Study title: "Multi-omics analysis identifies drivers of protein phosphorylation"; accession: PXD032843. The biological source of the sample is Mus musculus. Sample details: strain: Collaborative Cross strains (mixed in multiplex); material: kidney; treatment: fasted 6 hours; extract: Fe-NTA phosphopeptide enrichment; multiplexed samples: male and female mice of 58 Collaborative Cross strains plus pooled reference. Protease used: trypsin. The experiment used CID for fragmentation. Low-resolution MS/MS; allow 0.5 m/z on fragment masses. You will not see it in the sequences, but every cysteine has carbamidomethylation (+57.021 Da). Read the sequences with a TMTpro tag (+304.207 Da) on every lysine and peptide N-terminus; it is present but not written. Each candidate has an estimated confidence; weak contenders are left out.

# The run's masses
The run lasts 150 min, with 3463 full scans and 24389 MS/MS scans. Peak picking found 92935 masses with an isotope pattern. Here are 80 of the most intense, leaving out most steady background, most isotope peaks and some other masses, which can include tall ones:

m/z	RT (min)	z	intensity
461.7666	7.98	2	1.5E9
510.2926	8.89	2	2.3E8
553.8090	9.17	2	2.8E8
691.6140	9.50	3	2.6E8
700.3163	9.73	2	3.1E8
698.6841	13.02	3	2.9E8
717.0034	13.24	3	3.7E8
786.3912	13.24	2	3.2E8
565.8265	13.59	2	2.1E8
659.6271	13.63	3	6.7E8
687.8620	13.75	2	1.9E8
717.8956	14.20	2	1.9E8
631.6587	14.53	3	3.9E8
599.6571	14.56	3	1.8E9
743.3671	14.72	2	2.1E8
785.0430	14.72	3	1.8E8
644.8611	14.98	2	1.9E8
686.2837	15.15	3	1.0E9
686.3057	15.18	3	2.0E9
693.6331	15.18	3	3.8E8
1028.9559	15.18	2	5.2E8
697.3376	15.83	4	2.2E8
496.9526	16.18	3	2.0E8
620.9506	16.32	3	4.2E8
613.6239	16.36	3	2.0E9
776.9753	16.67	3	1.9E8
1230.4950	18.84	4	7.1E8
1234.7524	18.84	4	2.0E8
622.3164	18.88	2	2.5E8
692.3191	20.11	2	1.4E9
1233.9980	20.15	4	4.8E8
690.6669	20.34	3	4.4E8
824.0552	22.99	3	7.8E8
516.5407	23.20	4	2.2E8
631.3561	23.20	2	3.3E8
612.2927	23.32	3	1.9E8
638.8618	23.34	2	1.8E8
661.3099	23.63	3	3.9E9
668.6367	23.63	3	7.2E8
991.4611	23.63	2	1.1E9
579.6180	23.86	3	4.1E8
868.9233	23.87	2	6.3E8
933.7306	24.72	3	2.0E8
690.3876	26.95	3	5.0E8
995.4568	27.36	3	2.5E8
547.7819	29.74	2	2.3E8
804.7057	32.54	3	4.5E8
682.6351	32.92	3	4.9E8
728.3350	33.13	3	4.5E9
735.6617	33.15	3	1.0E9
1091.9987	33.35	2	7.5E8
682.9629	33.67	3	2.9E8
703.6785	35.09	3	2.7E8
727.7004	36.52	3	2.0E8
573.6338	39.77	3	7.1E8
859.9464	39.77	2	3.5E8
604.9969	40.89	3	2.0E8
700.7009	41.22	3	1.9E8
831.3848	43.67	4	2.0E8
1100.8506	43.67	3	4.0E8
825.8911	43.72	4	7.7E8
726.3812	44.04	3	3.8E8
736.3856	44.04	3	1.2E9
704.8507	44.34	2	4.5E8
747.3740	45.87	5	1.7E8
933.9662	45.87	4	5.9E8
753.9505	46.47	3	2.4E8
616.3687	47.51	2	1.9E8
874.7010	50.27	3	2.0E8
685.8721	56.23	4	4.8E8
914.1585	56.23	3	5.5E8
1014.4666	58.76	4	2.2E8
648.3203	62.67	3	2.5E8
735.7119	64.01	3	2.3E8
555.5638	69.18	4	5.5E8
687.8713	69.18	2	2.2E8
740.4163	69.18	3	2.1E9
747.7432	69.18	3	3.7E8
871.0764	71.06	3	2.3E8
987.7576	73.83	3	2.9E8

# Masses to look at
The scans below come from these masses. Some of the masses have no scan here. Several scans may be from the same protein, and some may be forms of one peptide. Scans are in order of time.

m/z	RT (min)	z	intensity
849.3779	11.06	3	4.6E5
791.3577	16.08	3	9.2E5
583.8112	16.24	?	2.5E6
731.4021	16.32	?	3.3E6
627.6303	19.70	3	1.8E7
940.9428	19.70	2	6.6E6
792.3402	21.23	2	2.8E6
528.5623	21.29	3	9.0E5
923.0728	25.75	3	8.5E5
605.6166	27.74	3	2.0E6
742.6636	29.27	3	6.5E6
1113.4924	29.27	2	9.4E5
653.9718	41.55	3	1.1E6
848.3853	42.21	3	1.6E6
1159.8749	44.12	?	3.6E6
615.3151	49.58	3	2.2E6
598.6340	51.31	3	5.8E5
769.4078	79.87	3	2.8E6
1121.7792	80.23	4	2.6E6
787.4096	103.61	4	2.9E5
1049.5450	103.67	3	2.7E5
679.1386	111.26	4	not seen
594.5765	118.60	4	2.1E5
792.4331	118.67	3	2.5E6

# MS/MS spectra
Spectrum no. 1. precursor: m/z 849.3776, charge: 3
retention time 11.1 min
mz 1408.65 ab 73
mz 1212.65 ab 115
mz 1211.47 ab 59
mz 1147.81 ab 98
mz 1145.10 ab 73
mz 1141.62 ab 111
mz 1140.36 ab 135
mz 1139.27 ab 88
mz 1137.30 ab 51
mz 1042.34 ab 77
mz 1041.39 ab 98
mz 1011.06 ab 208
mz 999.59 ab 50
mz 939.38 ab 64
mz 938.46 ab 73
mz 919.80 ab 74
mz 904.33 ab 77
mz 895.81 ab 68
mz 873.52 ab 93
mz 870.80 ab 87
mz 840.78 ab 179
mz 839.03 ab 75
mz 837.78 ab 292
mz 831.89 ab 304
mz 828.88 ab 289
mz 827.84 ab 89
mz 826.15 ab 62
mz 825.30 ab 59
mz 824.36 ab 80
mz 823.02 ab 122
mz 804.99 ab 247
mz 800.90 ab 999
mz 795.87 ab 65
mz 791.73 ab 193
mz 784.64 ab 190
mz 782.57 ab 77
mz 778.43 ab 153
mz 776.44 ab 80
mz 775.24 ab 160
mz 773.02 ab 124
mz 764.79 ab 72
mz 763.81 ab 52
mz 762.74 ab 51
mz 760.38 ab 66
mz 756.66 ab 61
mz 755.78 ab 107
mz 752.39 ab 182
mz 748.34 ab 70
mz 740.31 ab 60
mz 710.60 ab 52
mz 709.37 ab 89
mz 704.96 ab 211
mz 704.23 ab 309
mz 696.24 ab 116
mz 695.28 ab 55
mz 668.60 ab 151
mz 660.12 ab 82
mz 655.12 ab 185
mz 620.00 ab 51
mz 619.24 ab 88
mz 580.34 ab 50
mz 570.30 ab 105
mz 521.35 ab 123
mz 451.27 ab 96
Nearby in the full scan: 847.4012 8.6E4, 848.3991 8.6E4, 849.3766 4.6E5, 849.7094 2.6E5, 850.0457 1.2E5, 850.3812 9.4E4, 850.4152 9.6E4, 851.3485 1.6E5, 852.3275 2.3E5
Annotation: y1 +K 451.27; y2 +E 580.34; y3 +E 709.37; y4 +D 824.36; y5 +N 938.46; y7 +SD 1140.36; y8 +A 1211.47; y11^2 +HPV 773.02; y12^2 +E 837.78; b5 873.52; b7 +EH 1139.27; b9^2 +PV 668.60; b12^2 +ASD 804.99; b4-18 740.31; b5-98 775.24; b6-98 904.33; b7-98 1041.39; b7-98^2 521.35; b10-98^2 655.12; b12-98^2 755.78; b12-18^2 795.87; b14-98^2 870.80; b16-98^2 999.59; b9-98^2 or b8^2 619.24; y10^2 or b10^2 704.23; b5-98 isotope 776.44; b7-98 isotope 1042.34
Best match: GNS(ph)DDEHPVASDNDEEK, very strong, 99%
Protein: RNA polymerase-associated protein LEO1 (Leo1, Q5XJE5)

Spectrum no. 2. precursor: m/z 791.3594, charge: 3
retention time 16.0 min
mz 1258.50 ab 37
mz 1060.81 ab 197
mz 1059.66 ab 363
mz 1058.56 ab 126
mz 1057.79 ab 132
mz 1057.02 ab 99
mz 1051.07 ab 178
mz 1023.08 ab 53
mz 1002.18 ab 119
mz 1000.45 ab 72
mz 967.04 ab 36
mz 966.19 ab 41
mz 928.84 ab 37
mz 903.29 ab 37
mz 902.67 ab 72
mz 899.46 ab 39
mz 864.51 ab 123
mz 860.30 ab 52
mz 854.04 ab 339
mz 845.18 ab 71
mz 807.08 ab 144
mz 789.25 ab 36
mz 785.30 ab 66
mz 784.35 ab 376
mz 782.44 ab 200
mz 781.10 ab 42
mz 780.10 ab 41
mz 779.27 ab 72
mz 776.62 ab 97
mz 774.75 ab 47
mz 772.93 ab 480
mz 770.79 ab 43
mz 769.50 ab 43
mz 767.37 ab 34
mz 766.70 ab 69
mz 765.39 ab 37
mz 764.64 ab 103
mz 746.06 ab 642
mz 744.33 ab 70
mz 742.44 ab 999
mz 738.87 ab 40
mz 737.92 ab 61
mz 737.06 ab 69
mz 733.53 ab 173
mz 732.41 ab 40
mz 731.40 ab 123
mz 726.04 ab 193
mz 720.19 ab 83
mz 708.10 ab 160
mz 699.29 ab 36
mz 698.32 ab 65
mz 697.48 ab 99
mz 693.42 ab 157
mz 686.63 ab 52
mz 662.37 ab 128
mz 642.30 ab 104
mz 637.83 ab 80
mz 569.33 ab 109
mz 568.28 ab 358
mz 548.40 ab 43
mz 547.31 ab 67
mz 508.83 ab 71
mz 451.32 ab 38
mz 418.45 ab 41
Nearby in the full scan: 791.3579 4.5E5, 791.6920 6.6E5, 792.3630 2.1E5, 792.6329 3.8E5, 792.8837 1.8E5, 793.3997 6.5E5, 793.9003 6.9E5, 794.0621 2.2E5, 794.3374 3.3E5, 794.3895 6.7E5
Annotation: y5 568.28; y6 +E 697.48; y7 +S 784.35; y8 +D 899.46; y9 +T 1000.45; y11 +EE 1258.50; y12^2 +R 708.10; b1 +L 418.45; b2 +E 547.31; b3 +D 662.37; b15^2 1051.07; y7-17 767.37; y14-98^2 807.08; y15-98^2 864.51; y16-98^2 928.84; b4-98 731.40; b5-98 860.30; b6-98^2 508.83; b8-98^2 637.83; b10-98^2 746.06; b11-98^2 789.25; b12-98^2 854.04; b15-98^2 1002.18; y5 isotope 569.33; b4-98 isotope 732.41; y7 isotope 785.30
Best match: LEDS(ph)EREETDSEPQAPR, very strong, 99%
Protein: Battenin (Cln3, Q61124)

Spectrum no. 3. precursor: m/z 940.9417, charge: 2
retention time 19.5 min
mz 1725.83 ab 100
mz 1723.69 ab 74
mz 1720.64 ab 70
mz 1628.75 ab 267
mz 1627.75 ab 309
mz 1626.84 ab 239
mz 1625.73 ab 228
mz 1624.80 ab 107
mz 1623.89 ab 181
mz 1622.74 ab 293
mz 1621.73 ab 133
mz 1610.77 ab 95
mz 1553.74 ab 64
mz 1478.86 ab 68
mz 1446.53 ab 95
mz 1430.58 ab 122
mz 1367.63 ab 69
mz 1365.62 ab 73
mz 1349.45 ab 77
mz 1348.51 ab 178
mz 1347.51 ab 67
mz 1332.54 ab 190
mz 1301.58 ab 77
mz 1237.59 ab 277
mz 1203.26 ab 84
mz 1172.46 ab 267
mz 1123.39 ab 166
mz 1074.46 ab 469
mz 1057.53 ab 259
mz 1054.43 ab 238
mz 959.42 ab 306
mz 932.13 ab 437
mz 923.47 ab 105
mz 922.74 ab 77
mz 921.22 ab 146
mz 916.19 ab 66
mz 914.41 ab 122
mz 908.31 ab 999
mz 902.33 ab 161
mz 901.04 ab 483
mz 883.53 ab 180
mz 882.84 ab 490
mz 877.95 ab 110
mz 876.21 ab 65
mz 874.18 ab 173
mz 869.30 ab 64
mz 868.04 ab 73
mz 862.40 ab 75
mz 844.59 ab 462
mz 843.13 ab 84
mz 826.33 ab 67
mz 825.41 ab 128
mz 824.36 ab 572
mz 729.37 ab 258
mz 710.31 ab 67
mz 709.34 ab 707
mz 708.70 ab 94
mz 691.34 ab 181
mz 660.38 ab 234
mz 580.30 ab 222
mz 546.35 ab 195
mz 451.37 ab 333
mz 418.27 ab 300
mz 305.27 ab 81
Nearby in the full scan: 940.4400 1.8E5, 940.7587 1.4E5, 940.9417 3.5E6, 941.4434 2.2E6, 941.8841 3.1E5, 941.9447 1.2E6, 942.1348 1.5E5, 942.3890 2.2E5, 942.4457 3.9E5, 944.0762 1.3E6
Annotation: y1 +K 451.37; y2 +E 580.30; y3 +E 709.34; y4 +D 824.36; y6 +DD 1054.43; b1 +L 418.27; b2 +Q 546.35; b3 +N 660.38; b6 +S(ph)DD 1057.53; b7 +D 1172.46; b8 +E 1301.58; b9 +E 1430.58; y3-18 691.34; y7-98 1123.39; y8-98 1237.59; y9-98 1365.62; y9-17 1446.53; b4-98 729.37; b6-98 959.42; b7-98 1074.46; b9-98 1332.54; a5 914.41; parent-18^2 932.13; y3 isotope 710.31; y4 isotope 825.41
Best match: LQNS(ph)DDDEEK, very strong, 99%
Protein: RNA polymerase-associated protein LEO1 (Leo1, Q5XJE5)

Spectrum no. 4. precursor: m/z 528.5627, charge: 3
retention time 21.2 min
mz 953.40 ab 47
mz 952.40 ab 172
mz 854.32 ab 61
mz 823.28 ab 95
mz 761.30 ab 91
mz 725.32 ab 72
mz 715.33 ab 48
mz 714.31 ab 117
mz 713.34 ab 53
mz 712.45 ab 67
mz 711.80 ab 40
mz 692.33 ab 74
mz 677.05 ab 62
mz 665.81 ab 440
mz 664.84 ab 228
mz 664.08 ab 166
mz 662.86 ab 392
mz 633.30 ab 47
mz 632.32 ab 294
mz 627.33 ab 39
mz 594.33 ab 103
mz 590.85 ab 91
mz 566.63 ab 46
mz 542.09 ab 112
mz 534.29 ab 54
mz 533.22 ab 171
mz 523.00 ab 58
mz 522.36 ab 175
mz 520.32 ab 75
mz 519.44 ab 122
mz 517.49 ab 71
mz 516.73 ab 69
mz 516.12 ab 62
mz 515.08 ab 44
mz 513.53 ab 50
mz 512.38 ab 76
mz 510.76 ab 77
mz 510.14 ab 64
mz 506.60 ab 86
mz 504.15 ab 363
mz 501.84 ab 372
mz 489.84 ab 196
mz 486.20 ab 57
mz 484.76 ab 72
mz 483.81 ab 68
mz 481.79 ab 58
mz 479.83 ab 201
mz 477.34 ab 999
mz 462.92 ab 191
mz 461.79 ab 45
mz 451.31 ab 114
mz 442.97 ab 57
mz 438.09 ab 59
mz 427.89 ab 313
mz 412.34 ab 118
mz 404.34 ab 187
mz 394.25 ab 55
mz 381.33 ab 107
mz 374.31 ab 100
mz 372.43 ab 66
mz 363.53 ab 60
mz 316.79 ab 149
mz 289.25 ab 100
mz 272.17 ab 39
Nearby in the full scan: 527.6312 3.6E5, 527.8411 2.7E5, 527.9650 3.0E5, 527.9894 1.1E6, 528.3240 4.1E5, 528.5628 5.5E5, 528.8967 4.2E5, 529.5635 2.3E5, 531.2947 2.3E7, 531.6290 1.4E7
Annotation: y2 +NR 289.25; y3 +D 404.34; y4 +E 533.22; y5 +V 632.32; y5^2 316.79; y6 +E 761.30; y6^2 381.33; b3 +GS(ph)Y 692.33; b4 +M 823.28; b4^2 412.34; b5 +E 952.40; b7^2 +VE 590.85; y2-17 272.17; y8-18^2 519.44; b3-98 594.33; b4-98 725.32; b5-98^2 427.89; b7-98^2 542.09; y4 isotope 534.29; y5 isotope 633.30
Best match: GS(ph)YMEVEDNR, very strong, 99%
Protein: Aquaporin-4 (Aqp4, A0A5F8MQ17)

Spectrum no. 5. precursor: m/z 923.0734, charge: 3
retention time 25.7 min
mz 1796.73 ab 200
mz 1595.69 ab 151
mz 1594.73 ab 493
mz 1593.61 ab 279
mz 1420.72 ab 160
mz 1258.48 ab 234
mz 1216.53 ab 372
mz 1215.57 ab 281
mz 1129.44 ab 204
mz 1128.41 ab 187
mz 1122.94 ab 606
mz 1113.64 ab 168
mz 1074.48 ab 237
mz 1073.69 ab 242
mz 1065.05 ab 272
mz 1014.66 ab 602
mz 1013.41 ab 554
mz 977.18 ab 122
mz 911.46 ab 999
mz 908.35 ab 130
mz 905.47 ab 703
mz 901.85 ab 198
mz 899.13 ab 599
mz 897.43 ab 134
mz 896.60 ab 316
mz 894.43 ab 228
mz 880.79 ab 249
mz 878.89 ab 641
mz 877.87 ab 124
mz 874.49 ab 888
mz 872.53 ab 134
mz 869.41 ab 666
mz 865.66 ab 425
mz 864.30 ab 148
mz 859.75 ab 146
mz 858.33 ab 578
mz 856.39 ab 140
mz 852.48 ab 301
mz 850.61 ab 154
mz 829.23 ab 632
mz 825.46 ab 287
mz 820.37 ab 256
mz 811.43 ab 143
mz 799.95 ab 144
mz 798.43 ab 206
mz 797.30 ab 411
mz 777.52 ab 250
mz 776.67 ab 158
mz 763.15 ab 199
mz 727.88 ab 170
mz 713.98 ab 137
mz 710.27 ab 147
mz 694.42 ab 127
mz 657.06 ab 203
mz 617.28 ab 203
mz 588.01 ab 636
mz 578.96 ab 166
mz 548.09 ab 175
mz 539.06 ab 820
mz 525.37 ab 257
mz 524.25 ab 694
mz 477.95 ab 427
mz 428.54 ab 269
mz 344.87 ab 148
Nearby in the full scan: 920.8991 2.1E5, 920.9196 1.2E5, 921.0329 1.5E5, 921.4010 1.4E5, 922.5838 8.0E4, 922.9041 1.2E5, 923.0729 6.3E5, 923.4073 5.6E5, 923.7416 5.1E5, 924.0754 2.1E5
Annotation: y4 524.25; y6 +AD 710.27; y7 +S 797.30; y9 +SE 1013.41; y10 +D 1128.41; y15 1593.61; b8^2 588.01; b12^2 776.67; b13^2 +S 820.37; b14^2 +D 877.87; b18^2 1065.05; b19^2 +D 1122.94; y8-18 908.35; b3-98 617.28; b4-98^2 344.87; b5-17 856.39; b6-98 874.49; b8-98^2 539.06; b11-18^2 694.42; b12-98^2 727.88; b13-18^2 811.43; b14-98^2 829.23; b15-98^2 872.53; b19-98^2 1073.69; b19-18^2 1113.64; y11 or b21^2 1215.57; y4 isotope 525.37; y7 isotope 798.43
Best match: RSS(ph)ASVSDSSGFSDSESADSVYR, very weak, 30%; alternatively RS(ph)SASVSDSSGFSDSESADSVYR, very weak, 30%; alternatively RSSAS(ph)VSDSSGFSDSESADSVYR, very weak, 15%; alternatively RSSASVS(ph)DSSGFSDSESADSVYR, very weak, 15%
Protein: Regulator of cell cycle RGCC (Rgcc, Q9DBX1)

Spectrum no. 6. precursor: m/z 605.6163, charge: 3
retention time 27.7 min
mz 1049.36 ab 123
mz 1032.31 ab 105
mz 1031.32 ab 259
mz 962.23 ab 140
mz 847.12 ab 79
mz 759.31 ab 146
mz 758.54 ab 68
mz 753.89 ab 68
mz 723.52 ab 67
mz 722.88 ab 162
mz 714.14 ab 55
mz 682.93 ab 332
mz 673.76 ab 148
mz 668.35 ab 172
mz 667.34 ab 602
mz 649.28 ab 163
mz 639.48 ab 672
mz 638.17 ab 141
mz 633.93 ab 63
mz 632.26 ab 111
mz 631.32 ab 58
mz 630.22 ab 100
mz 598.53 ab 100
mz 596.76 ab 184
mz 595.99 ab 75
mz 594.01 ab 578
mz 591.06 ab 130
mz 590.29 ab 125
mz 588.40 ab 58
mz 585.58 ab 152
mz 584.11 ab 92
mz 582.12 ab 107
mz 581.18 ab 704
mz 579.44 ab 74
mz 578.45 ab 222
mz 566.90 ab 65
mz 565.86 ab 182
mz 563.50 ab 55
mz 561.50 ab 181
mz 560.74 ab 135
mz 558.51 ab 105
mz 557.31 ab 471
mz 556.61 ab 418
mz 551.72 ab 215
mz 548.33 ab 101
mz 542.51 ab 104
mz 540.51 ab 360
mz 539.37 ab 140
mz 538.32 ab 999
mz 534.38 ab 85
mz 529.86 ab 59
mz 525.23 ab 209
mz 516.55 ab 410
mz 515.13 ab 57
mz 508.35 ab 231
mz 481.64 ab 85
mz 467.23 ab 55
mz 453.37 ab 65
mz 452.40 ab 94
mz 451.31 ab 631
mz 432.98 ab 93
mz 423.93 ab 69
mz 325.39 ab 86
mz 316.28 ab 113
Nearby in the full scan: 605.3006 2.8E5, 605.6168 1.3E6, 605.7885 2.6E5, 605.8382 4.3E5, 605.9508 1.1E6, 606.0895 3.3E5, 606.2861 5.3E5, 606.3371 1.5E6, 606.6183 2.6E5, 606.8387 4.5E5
Annotation: y1 +K 451.31; y2 +S 538.32; y3 +E 667.34; b4 847.12; b5 +D 962.23; b5^2 481.64; b6 +S 1049.36; b6^2 525.23; b8^2 +VE 639.48; b9^2 +S 682.93; y3-18 649.28; b5-98^2 432.98; b6-18 1031.32; b7-18^2 565.86; b8-98^2 590.29; b8-18^2 630.22; b9-98^2 633.93; b9-18^2 673.76; y1 isotope 452.40; y2 isotope 539.37; y3 isotope 668.35; b6-18 isotope 1032.31
Best match: S(ph)EDMDSVESK, very strong, 99%
Protein: Activating transcription factor 7-interacting protein 1 (Atf7ip, Q7TT18)

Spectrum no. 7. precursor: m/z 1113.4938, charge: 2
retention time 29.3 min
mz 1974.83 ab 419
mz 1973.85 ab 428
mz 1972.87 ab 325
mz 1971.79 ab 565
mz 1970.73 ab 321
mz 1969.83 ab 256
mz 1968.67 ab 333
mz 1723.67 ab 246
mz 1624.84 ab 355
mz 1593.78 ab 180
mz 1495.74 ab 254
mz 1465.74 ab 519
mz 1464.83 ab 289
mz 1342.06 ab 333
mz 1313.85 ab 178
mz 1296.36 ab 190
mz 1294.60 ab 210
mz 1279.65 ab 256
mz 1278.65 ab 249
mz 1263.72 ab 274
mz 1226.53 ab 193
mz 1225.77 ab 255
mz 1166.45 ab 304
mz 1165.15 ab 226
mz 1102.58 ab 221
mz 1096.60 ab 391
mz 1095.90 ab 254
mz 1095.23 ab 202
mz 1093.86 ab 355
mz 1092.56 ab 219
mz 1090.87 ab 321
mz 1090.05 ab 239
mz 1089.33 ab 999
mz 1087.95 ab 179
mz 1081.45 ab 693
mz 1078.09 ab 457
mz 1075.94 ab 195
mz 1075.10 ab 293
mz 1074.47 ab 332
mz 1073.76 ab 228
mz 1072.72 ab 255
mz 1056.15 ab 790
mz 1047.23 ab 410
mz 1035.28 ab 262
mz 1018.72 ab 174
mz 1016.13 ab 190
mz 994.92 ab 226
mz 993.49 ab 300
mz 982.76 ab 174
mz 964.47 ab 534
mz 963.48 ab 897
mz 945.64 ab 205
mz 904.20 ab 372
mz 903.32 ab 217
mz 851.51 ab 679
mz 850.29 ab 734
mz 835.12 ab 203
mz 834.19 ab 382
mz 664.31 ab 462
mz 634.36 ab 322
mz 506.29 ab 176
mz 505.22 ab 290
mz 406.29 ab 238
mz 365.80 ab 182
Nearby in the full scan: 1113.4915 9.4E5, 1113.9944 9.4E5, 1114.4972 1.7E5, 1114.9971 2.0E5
Annotation: y4 505.22; y5 +E 634.36; y7 +AE 834.19; b1 +T 406.29; b3 +EE 664.31; b5 +GE 850.29; b6 +I 963.48; b8 +VY 1225.77; y8-98 903.32; y11-98 1278.65; y14-98 1593.78; b6-18 945.64; b9-98 1294.60; y7 isotope 835.12; b6 isotope 964.47
Best match: TEEGEIVYS(ph)AEESENR, very strong, 98%
Protein: Heterogeneous nuclear ribonucleoprotein L-like (Hnrnpll, Q921F4)

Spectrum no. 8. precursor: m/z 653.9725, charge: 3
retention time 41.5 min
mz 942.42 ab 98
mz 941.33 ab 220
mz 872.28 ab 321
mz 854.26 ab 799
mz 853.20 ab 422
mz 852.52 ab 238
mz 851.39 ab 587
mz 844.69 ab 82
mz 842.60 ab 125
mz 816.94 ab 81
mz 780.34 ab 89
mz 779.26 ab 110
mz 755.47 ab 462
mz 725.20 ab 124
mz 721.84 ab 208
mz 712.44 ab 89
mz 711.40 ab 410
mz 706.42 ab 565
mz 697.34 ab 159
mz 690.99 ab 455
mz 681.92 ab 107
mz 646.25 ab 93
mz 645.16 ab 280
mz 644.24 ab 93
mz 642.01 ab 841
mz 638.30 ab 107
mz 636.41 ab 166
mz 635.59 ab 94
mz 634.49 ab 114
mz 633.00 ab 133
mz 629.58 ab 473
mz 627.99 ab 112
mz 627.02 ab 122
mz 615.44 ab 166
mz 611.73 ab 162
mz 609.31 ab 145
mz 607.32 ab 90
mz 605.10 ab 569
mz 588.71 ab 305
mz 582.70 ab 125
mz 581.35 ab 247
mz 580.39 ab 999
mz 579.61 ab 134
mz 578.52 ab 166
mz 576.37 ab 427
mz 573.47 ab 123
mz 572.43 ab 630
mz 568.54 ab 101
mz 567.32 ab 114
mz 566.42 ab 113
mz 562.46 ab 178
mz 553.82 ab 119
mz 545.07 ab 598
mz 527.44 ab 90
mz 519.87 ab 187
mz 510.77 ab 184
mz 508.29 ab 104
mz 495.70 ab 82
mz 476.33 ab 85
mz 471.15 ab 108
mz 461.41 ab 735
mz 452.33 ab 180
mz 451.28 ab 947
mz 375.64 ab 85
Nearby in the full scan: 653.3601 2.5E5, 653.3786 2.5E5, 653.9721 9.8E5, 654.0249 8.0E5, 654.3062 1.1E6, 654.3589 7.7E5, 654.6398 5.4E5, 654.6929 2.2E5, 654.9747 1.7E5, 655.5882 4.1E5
Annotation: y1 +K 451.28; y2 +E 580.39; y3 +M 711.40; y5^2 +PL 461.41; y6^2 +S(ph) 545.07; y7^2 +E 609.31; b5 872.28; b9^2 690.99; b10^2 +E 755.47; b3-18 638.30; b6-98 941.33; b6-98^2 471.15; b8-98^2 576.37; b9-98^2 642.01; b10-98^2 706.42; y1 isotope 452.33; y2 isotope 581.35; y3 isotope 712.44; b6-98 isotope 942.42
Best match: SS(ph)PSES(ph)PLMEK, moderate, 75%; alternatively S(ph)SPSES(ph)PLMEK, very weak, 20%
Protein: Sodium-dependent phosphate transporter 1 (Slc20a1, Q61609)

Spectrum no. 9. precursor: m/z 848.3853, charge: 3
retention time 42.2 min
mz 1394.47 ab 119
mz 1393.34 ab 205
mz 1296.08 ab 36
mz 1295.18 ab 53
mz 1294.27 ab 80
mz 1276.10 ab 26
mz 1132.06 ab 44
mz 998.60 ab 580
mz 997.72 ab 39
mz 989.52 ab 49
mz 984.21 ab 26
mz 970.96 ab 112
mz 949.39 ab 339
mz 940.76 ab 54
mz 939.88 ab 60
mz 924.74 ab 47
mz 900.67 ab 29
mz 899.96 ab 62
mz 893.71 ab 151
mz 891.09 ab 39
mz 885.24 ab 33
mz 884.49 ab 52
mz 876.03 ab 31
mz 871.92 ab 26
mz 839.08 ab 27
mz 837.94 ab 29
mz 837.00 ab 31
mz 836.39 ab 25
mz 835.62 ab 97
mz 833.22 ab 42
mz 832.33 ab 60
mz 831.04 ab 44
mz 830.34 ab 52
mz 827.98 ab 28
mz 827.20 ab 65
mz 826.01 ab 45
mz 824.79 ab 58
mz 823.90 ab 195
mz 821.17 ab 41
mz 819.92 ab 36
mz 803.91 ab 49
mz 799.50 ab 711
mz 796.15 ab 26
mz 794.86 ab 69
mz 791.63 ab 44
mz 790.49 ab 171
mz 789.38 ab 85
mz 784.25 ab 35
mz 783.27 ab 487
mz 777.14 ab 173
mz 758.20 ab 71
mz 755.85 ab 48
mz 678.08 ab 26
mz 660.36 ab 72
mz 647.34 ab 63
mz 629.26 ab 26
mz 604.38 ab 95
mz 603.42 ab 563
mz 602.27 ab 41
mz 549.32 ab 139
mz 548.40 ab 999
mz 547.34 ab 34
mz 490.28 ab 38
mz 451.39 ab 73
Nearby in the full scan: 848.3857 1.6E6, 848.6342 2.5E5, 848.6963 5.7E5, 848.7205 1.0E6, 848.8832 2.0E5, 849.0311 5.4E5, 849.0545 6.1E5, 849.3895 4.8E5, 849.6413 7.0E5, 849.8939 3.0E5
Annotation: y1 +K 451.39; y2 +P 548.40; y3 +V 647.34; y8^2 678.08; y14^2 970.96; b2 +NA 490.28; b3 +I 603.42; b7 989.52; b15^2 998.60; b13-98^2 835.62; b14-98^2 899.96; y2 isotope 549.32; b3 isotope 604.38
Best match: NAIPSDSEADS(ph)DT(ph)EVPK, weak, 60%; alternatively NAIPSDS(ph)EADS(ph)DTEVPK, very weak, 15%; alternatively NAIPSDS(ph)EADSDT(ph)EVPK, very weak, 10%; alternatively NAIPS(ph)DSEADS(ph)DTEVPK, very weak, 5%
Protein: RNA polymerase-associated protein LEO1 (Leo1, Q5XJE5)

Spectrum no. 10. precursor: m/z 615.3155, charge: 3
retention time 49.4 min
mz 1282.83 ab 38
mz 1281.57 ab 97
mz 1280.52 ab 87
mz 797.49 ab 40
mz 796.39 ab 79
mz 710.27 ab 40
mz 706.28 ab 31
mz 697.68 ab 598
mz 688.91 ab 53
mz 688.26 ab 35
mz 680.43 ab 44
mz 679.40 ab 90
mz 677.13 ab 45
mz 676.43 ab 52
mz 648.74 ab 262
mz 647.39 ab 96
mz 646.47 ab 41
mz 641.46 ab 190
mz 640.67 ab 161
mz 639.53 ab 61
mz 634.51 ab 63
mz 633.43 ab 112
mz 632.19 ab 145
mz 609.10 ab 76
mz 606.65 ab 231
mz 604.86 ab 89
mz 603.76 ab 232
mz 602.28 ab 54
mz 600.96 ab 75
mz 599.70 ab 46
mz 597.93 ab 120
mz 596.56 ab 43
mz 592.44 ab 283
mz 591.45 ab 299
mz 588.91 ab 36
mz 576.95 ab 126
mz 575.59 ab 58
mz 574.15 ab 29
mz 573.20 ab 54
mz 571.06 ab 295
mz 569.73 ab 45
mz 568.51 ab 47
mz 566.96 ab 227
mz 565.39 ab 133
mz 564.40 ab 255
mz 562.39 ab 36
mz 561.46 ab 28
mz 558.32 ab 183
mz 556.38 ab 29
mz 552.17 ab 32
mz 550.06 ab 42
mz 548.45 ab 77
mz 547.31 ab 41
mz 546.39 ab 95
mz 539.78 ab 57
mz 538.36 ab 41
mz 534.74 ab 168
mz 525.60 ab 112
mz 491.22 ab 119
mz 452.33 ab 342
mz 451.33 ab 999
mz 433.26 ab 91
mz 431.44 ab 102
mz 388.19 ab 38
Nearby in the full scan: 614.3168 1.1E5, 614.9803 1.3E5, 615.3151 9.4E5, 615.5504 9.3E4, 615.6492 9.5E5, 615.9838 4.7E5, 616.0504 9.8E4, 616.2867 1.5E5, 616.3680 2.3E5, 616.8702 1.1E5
Annotation: y1 +K 451.33; y2 +L 564.40; y3 +D 679.40; y7^2 606.65; y9^2 +LS 706.28; b2 +QL 546.39; b4 +SY 796.39; b6^2 +S(ph)D 539.78; b8 +SD 1280.52; b9^2 +L 697.68; y8-17 1281.57; y8-98^2 600.96; b6-98^2 491.22; b7-98^2 534.74; b9-98^2 648.74; b1 or b5-98^2 433.26; b8^2 or y8-18^2 640.67; y1 isotope 452.33; b2 isotope 547.31; y3 isotope 680.43; b4 isotope 797.49
Best match: QLSYS(ph)DSDLK, strong, 85%; alternatively QLSYSDS(ph)DLK, very weak, 5%; alternatively QLSY(ph)SDSDLK, very weak, 5%
Protein: Protein tyrosine phosphatase domain-containing protein 1 (Ptpdc1, Q6NZK8)

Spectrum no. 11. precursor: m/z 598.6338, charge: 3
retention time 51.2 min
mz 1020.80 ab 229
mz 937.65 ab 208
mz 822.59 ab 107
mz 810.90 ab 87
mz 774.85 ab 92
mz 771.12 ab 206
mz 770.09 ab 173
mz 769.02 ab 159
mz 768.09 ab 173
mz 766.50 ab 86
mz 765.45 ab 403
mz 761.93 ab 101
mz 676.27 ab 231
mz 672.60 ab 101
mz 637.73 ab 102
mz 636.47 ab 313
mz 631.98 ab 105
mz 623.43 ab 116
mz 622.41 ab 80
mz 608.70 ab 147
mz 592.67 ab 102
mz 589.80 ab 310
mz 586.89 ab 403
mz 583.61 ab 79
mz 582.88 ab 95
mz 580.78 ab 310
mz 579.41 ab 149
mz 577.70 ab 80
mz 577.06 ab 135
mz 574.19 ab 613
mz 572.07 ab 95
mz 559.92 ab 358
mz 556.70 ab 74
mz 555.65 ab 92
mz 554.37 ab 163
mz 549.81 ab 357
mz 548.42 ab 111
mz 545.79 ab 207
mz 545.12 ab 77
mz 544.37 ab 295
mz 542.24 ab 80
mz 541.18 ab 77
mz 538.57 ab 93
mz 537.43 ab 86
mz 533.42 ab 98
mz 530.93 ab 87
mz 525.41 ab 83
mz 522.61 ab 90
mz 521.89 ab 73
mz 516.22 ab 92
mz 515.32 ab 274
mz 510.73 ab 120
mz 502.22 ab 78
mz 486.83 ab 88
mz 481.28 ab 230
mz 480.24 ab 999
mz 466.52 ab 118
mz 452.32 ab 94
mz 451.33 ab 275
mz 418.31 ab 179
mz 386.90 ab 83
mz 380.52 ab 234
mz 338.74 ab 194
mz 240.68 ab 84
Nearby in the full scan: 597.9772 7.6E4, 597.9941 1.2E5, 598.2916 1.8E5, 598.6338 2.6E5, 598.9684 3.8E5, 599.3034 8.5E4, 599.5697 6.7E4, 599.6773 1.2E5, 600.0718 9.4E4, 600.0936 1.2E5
Annotation: y4 480.24; y4^2 240.68; y5 +V 579.41; y6^2 +P 338.74; y8^2 +DT(ph) 486.83; y9^2 +G 515.32; b1 +L 418.31; b3 +FA 636.47; b4 +E 765.45; b5 +G 822.59; b7^2 +DT(ph) 559.92; b11^2 774.85; y10-98^2 530.93; b7-98^2 510.73; a2 537.43; parent-18^3 592.67; y4 isotope 481.28; b4 isotope 766.50
Best match: LFAEGDT(ph)PVPHAR, very strong, 99%
Protein: Nicotinate-nucleotide pyrophosphorylase [carboxylating] (Qprt, Q91X91)

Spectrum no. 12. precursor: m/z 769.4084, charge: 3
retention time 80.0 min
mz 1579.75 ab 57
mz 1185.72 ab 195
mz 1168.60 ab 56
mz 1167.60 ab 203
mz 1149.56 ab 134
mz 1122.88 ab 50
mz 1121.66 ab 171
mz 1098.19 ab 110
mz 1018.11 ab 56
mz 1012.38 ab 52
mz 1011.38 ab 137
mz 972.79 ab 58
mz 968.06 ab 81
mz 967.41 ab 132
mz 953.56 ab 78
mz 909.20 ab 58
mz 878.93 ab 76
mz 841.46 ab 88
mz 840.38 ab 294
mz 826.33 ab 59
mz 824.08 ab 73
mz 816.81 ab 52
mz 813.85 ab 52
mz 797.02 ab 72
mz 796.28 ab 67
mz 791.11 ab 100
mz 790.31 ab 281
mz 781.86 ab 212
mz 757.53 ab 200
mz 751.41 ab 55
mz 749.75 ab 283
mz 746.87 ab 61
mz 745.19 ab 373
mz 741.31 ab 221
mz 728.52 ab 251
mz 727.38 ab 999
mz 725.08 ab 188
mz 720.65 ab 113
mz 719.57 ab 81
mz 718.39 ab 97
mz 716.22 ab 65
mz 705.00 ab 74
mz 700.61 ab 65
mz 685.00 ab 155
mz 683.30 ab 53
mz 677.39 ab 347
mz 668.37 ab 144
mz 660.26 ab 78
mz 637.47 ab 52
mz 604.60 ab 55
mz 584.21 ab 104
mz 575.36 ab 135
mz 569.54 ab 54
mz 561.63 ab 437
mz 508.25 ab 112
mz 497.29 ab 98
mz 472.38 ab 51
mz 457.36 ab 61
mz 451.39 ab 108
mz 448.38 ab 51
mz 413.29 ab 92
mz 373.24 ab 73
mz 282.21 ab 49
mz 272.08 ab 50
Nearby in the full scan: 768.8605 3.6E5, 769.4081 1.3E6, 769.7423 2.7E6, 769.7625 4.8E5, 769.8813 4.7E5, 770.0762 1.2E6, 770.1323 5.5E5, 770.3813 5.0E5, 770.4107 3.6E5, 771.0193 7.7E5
Annotation: y2 +PR 272.08; y3 +T 373.24; y4 +V 472.38; y7 +PSA 727.38; y8 +L 840.38; y9 +L 953.56; y11 +PA 1121.66; y11^2 561.63; b4 796.28; b6 +TN 1011.38; b8 +SS 1185.72; b10^2 +PA 677.39; b12 +LL 1579.75; b16^2 967.41; y15-18^2 746.87; y17-18^2 878.93; b8-18 1167.60; b10-18^2 668.37; b11-98^2 685.00; b11-18^2 725.08; b12-98^2 741.31; b12-18^2 or b12-17^2 781.86; b12^2 or b13-98^2 790.31; y7 isotope 728.52; y8 isotope 841.46; b6 isotope 1012.38; b8-18 isotope 1168.60
Best match: LNS(ph)PTNSSPALLPSAVTPR, strong, 85%; alternatively LNSPT(ph)NSSPALLPSAVTPR, very weak, 10%
Protein: Regulator of cell cycle RGCC (Rgcc, Q9DBX1)

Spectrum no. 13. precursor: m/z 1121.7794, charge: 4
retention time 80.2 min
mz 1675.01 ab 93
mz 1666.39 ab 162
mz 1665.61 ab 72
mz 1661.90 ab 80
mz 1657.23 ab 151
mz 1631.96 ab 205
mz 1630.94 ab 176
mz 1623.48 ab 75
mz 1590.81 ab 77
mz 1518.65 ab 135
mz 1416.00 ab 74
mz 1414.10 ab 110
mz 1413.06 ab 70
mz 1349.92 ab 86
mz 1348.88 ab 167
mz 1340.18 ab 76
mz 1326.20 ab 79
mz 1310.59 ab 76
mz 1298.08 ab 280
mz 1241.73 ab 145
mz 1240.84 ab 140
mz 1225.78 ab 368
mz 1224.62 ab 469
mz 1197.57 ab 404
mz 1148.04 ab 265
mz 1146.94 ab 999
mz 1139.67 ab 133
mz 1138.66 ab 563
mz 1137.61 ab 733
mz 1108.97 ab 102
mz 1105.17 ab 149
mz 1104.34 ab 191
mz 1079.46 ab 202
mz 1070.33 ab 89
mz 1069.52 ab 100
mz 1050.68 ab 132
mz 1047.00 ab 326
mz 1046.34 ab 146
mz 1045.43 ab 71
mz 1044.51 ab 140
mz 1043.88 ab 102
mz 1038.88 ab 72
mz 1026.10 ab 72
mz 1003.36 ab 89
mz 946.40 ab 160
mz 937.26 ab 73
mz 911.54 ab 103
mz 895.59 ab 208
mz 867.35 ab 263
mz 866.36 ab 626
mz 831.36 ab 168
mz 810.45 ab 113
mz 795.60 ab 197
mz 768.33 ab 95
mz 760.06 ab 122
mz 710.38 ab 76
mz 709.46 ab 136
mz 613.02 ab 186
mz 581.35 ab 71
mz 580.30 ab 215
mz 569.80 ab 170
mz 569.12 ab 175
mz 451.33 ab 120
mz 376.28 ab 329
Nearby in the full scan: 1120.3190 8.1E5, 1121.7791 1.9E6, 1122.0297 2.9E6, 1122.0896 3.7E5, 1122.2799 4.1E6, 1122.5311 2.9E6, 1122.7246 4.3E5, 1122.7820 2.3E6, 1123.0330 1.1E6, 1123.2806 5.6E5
Annotation: y1 +K 451.33; y2 +E 580.30; y3 +E 709.46; y4 +T 810.45; y5 +T 911.54; y7 +PE 1137.61; y8 +S 1224.62; y8^2 613.02; y18^2 1146.94; y19^2 +T 1197.57; y20^2 +S 1240.84; y21^2 +N 1298.08; y23^2 +ET 1413.06; b1 +A 376.28; b5 866.36; b11 1518.65; b11^2 760.06; b12^2 +A 795.60; b14^2 +AE 895.59; b28^2 1630.94; b5-98 768.33; y2 isotope 581.35; y3 isotope 710.38; b5 isotope 867.35; y7 isotope 1138.66; y8 isotope 1225.78
Best match: APS(ph)PEPPTEEVAAETNSTPDDLEAQDALSPETTEEK, strong, 90%
Protein: NCK-interacting protein with SH3 domain (Nckipsd, Q9ESJ4)

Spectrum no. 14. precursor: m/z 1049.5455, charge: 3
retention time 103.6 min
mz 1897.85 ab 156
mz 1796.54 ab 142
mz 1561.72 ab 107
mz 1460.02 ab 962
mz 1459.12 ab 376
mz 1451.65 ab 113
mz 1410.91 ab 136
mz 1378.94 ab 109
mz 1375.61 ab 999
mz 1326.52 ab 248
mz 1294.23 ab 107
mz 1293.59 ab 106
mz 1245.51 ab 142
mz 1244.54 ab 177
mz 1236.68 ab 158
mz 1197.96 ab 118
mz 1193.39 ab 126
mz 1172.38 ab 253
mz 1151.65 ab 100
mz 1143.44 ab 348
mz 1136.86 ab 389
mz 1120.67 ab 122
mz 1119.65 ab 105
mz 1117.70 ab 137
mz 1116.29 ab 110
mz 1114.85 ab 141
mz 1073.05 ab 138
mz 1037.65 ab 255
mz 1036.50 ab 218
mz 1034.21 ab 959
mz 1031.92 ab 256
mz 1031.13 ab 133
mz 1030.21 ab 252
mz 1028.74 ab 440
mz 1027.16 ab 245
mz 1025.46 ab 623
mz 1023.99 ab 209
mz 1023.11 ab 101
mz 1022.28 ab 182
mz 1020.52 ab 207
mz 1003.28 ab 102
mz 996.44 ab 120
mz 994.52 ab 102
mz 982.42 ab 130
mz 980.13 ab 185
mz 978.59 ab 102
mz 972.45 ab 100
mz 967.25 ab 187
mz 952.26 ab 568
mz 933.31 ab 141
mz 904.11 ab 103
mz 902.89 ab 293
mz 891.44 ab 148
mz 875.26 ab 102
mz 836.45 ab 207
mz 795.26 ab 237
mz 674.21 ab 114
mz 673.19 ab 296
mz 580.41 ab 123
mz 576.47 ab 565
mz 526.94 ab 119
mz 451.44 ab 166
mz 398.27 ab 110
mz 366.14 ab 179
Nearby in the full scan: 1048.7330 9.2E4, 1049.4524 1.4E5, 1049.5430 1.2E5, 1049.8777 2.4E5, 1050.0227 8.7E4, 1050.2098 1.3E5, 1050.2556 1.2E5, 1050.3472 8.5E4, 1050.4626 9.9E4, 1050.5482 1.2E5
Annotation: y4 398.27; y8 875.26; y9 +Q 1003.28; y10 +L 1116.29; y11 +Q 1244.54; y17 1897.85; b12^2 795.26; b15^2 +TNV 952.26; b17^2 +QL 1073.05; b18^2 +Q 1136.86; b19^2 +A 1172.38; b21^2 +QD 1293.59; b22^2 +Y 1375.61; b8-98^2 526.94; b9-98 1151.65; b16-98^2 967.25; b17-98^2 1023.99; b14^2 or b15-98^2 902.89; b22-98^2 or y12-17 1326.52; b24^2 or b25-98^2 1459.12; y11 isotope 1245.51
Best match: RPVVGAVS(ph)VPELTNVQLQAQDYPAPN, very strong, 98%
Protein: Tyrosine-protein phosphatase non-receptor type 21 (Ptpn21, Q62136)

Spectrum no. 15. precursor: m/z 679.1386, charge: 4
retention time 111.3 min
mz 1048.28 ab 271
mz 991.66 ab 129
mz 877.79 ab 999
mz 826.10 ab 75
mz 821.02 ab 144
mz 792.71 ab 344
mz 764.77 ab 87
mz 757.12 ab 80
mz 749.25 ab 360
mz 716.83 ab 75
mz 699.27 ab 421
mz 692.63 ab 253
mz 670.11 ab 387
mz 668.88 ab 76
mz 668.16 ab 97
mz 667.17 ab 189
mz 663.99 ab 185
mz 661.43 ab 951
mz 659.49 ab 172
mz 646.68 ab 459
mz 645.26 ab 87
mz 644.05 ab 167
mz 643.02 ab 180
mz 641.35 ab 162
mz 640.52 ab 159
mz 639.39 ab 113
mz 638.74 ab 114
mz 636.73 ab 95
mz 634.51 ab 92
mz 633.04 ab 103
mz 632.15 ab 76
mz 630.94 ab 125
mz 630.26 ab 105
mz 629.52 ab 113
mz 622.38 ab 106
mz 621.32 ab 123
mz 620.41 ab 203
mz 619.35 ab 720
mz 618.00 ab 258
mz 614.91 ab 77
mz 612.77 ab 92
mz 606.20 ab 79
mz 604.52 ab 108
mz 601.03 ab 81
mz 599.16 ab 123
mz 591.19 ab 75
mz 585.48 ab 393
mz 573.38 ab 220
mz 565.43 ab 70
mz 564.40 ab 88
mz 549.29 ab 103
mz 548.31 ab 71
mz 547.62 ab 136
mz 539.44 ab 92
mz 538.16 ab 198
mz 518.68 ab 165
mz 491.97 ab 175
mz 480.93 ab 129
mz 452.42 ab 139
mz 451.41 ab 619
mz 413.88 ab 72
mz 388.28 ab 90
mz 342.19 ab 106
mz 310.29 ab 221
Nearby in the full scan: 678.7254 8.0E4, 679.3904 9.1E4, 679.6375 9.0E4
Annotation: y1 +K 451.41; y3 +PA 619.35; y3^2 310.29; y6^2 +PMI 480.93; y9^2 +MIL 659.49; b8^2 699.27; b9^2 +M 764.77; b10^2 +I 821.02; b11^2 +L 877.79; b13^2 +PM 991.66; b14^2 +I 1048.28; y1 isotope 452.42; y3 isotope 620.41
Best match: GSS(ph)PKPPGMILPMIPAK, moderate, 75%; alternatively GS(ph)SPKPPGMILPMIPAK, very weak, 20%
Protein: SH3 and PX domain-containing protein 2B (Sh3pxd2b, A2AAY5)

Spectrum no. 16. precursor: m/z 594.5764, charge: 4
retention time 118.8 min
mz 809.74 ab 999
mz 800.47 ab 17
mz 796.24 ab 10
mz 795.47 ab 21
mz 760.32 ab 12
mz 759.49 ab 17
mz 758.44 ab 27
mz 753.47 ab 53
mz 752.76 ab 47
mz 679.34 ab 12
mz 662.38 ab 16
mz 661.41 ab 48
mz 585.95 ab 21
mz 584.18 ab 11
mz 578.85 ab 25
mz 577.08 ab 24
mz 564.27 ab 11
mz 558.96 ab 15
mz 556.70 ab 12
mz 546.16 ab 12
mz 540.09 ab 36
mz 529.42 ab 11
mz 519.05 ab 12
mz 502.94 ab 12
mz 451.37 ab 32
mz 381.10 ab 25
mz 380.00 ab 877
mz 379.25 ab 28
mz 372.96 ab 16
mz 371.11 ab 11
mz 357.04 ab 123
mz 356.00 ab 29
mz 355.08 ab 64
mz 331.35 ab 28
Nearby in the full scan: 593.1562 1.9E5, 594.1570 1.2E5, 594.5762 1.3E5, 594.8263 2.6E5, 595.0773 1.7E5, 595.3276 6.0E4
Annotation: y1 +K 451.37; y3 +PI 661.41; y3^2 331.35; y4^2 +P 380.00; b10^2 752.76; b11^2 +L 809.74; y3 isotope 662.38
Best match: RDSLDLAS(ph)DFLPPIK, strong, 95%
Protein: Aquaporin-4 (Aqp4, A0A5F8MQ17)

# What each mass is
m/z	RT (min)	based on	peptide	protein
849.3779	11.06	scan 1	GNS(ph)DDEHPVASDNDEEK	Leo1
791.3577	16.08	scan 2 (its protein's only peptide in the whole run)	LEDS(ph)EREETDSEPQAPR	Cln3 (rests on one peptide)
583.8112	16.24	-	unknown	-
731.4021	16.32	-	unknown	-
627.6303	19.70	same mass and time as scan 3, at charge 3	LQNS(ph)DDDEEK	Leo1
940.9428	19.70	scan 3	LQNS(ph)DDDEEK	Leo1
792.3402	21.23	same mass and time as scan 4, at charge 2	GS(ph)YMEVEDNR	Aqp4
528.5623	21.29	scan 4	GS(ph)YMEVEDNR	Aqp4
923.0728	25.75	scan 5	RSS(ph)ASVSDSSGFSDSESADSVYR (site uncertain)	Rgcc
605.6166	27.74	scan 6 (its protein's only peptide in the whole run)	S(ph)EDMDSVESK	Atf7ip (rests on one peptide)
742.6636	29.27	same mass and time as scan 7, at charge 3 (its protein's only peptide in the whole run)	TEEGEIVYS(ph)AEESENR	Hnrnpll (rests on one peptide)
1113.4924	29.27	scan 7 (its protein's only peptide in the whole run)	TEEGEIVYS(ph)AEESENR	Hnrnpll (rests on one peptide)
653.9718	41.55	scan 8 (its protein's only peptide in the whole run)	SS(ph)PSES(ph)PLMEK (site uncertain)	Slc20a1 (rests on one peptide)
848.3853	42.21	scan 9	NAIPSDSEADS(ph)DT(ph)EVPK (site uncertain)	Leo1
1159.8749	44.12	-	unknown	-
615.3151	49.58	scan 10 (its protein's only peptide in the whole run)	QLSYS(ph)DSDLK (site uncertain)	Ptpdc1 (rests on one peptide)
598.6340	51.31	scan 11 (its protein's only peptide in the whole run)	LFAEGDT(ph)PVPHAR	Qprt (rests on one peptide)
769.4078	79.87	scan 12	LNS(ph)PTNSSPALLPSAVTPR (site uncertain)	Rgcc
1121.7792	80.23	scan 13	APS(ph)PEPPTEEVAAETNSTPDDLEAQDALSPETTEEK	Nckipsd
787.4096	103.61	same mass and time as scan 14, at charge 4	RPVVGAVS(ph)VPELTNVQLQAQDYPAPN	Ptpn21
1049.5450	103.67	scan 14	RPVVGAVS(ph)VPELTNVQLQAQDYPAPN	Ptpn21
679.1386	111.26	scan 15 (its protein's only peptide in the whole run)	GSS(ph)PKPPGMILPMIPAK (site uncertain)	Sh3pxd2b (rests on one peptide)
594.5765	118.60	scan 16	RDSLDLAS(ph)DFLPPIK	Aqp4
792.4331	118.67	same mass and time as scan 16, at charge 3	RDSLDLAS(ph)DFLPPIK	Aqp4

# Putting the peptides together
- Scans 1, 3 and 9: 3 peptides of RNA polymerase-associated protein LEO1 (Leo1, Q5XJE5). These scans cover residues 176-185, 211-227 and 291-307 of its 667 residues.
- Scans 4 and 16: 2 peptides of Aquaporin-4 (Aqp4, A0A5F8MQ17). These scans cover residues 253-262 and 311-325 of its 330 residues.
- Scans 5 and 12: 2 peptides of Regulator of cell cycle RGCC (Rgcc, Q9DBX1). These scans cover residues 63-85 and 95-113 of its 137 residues.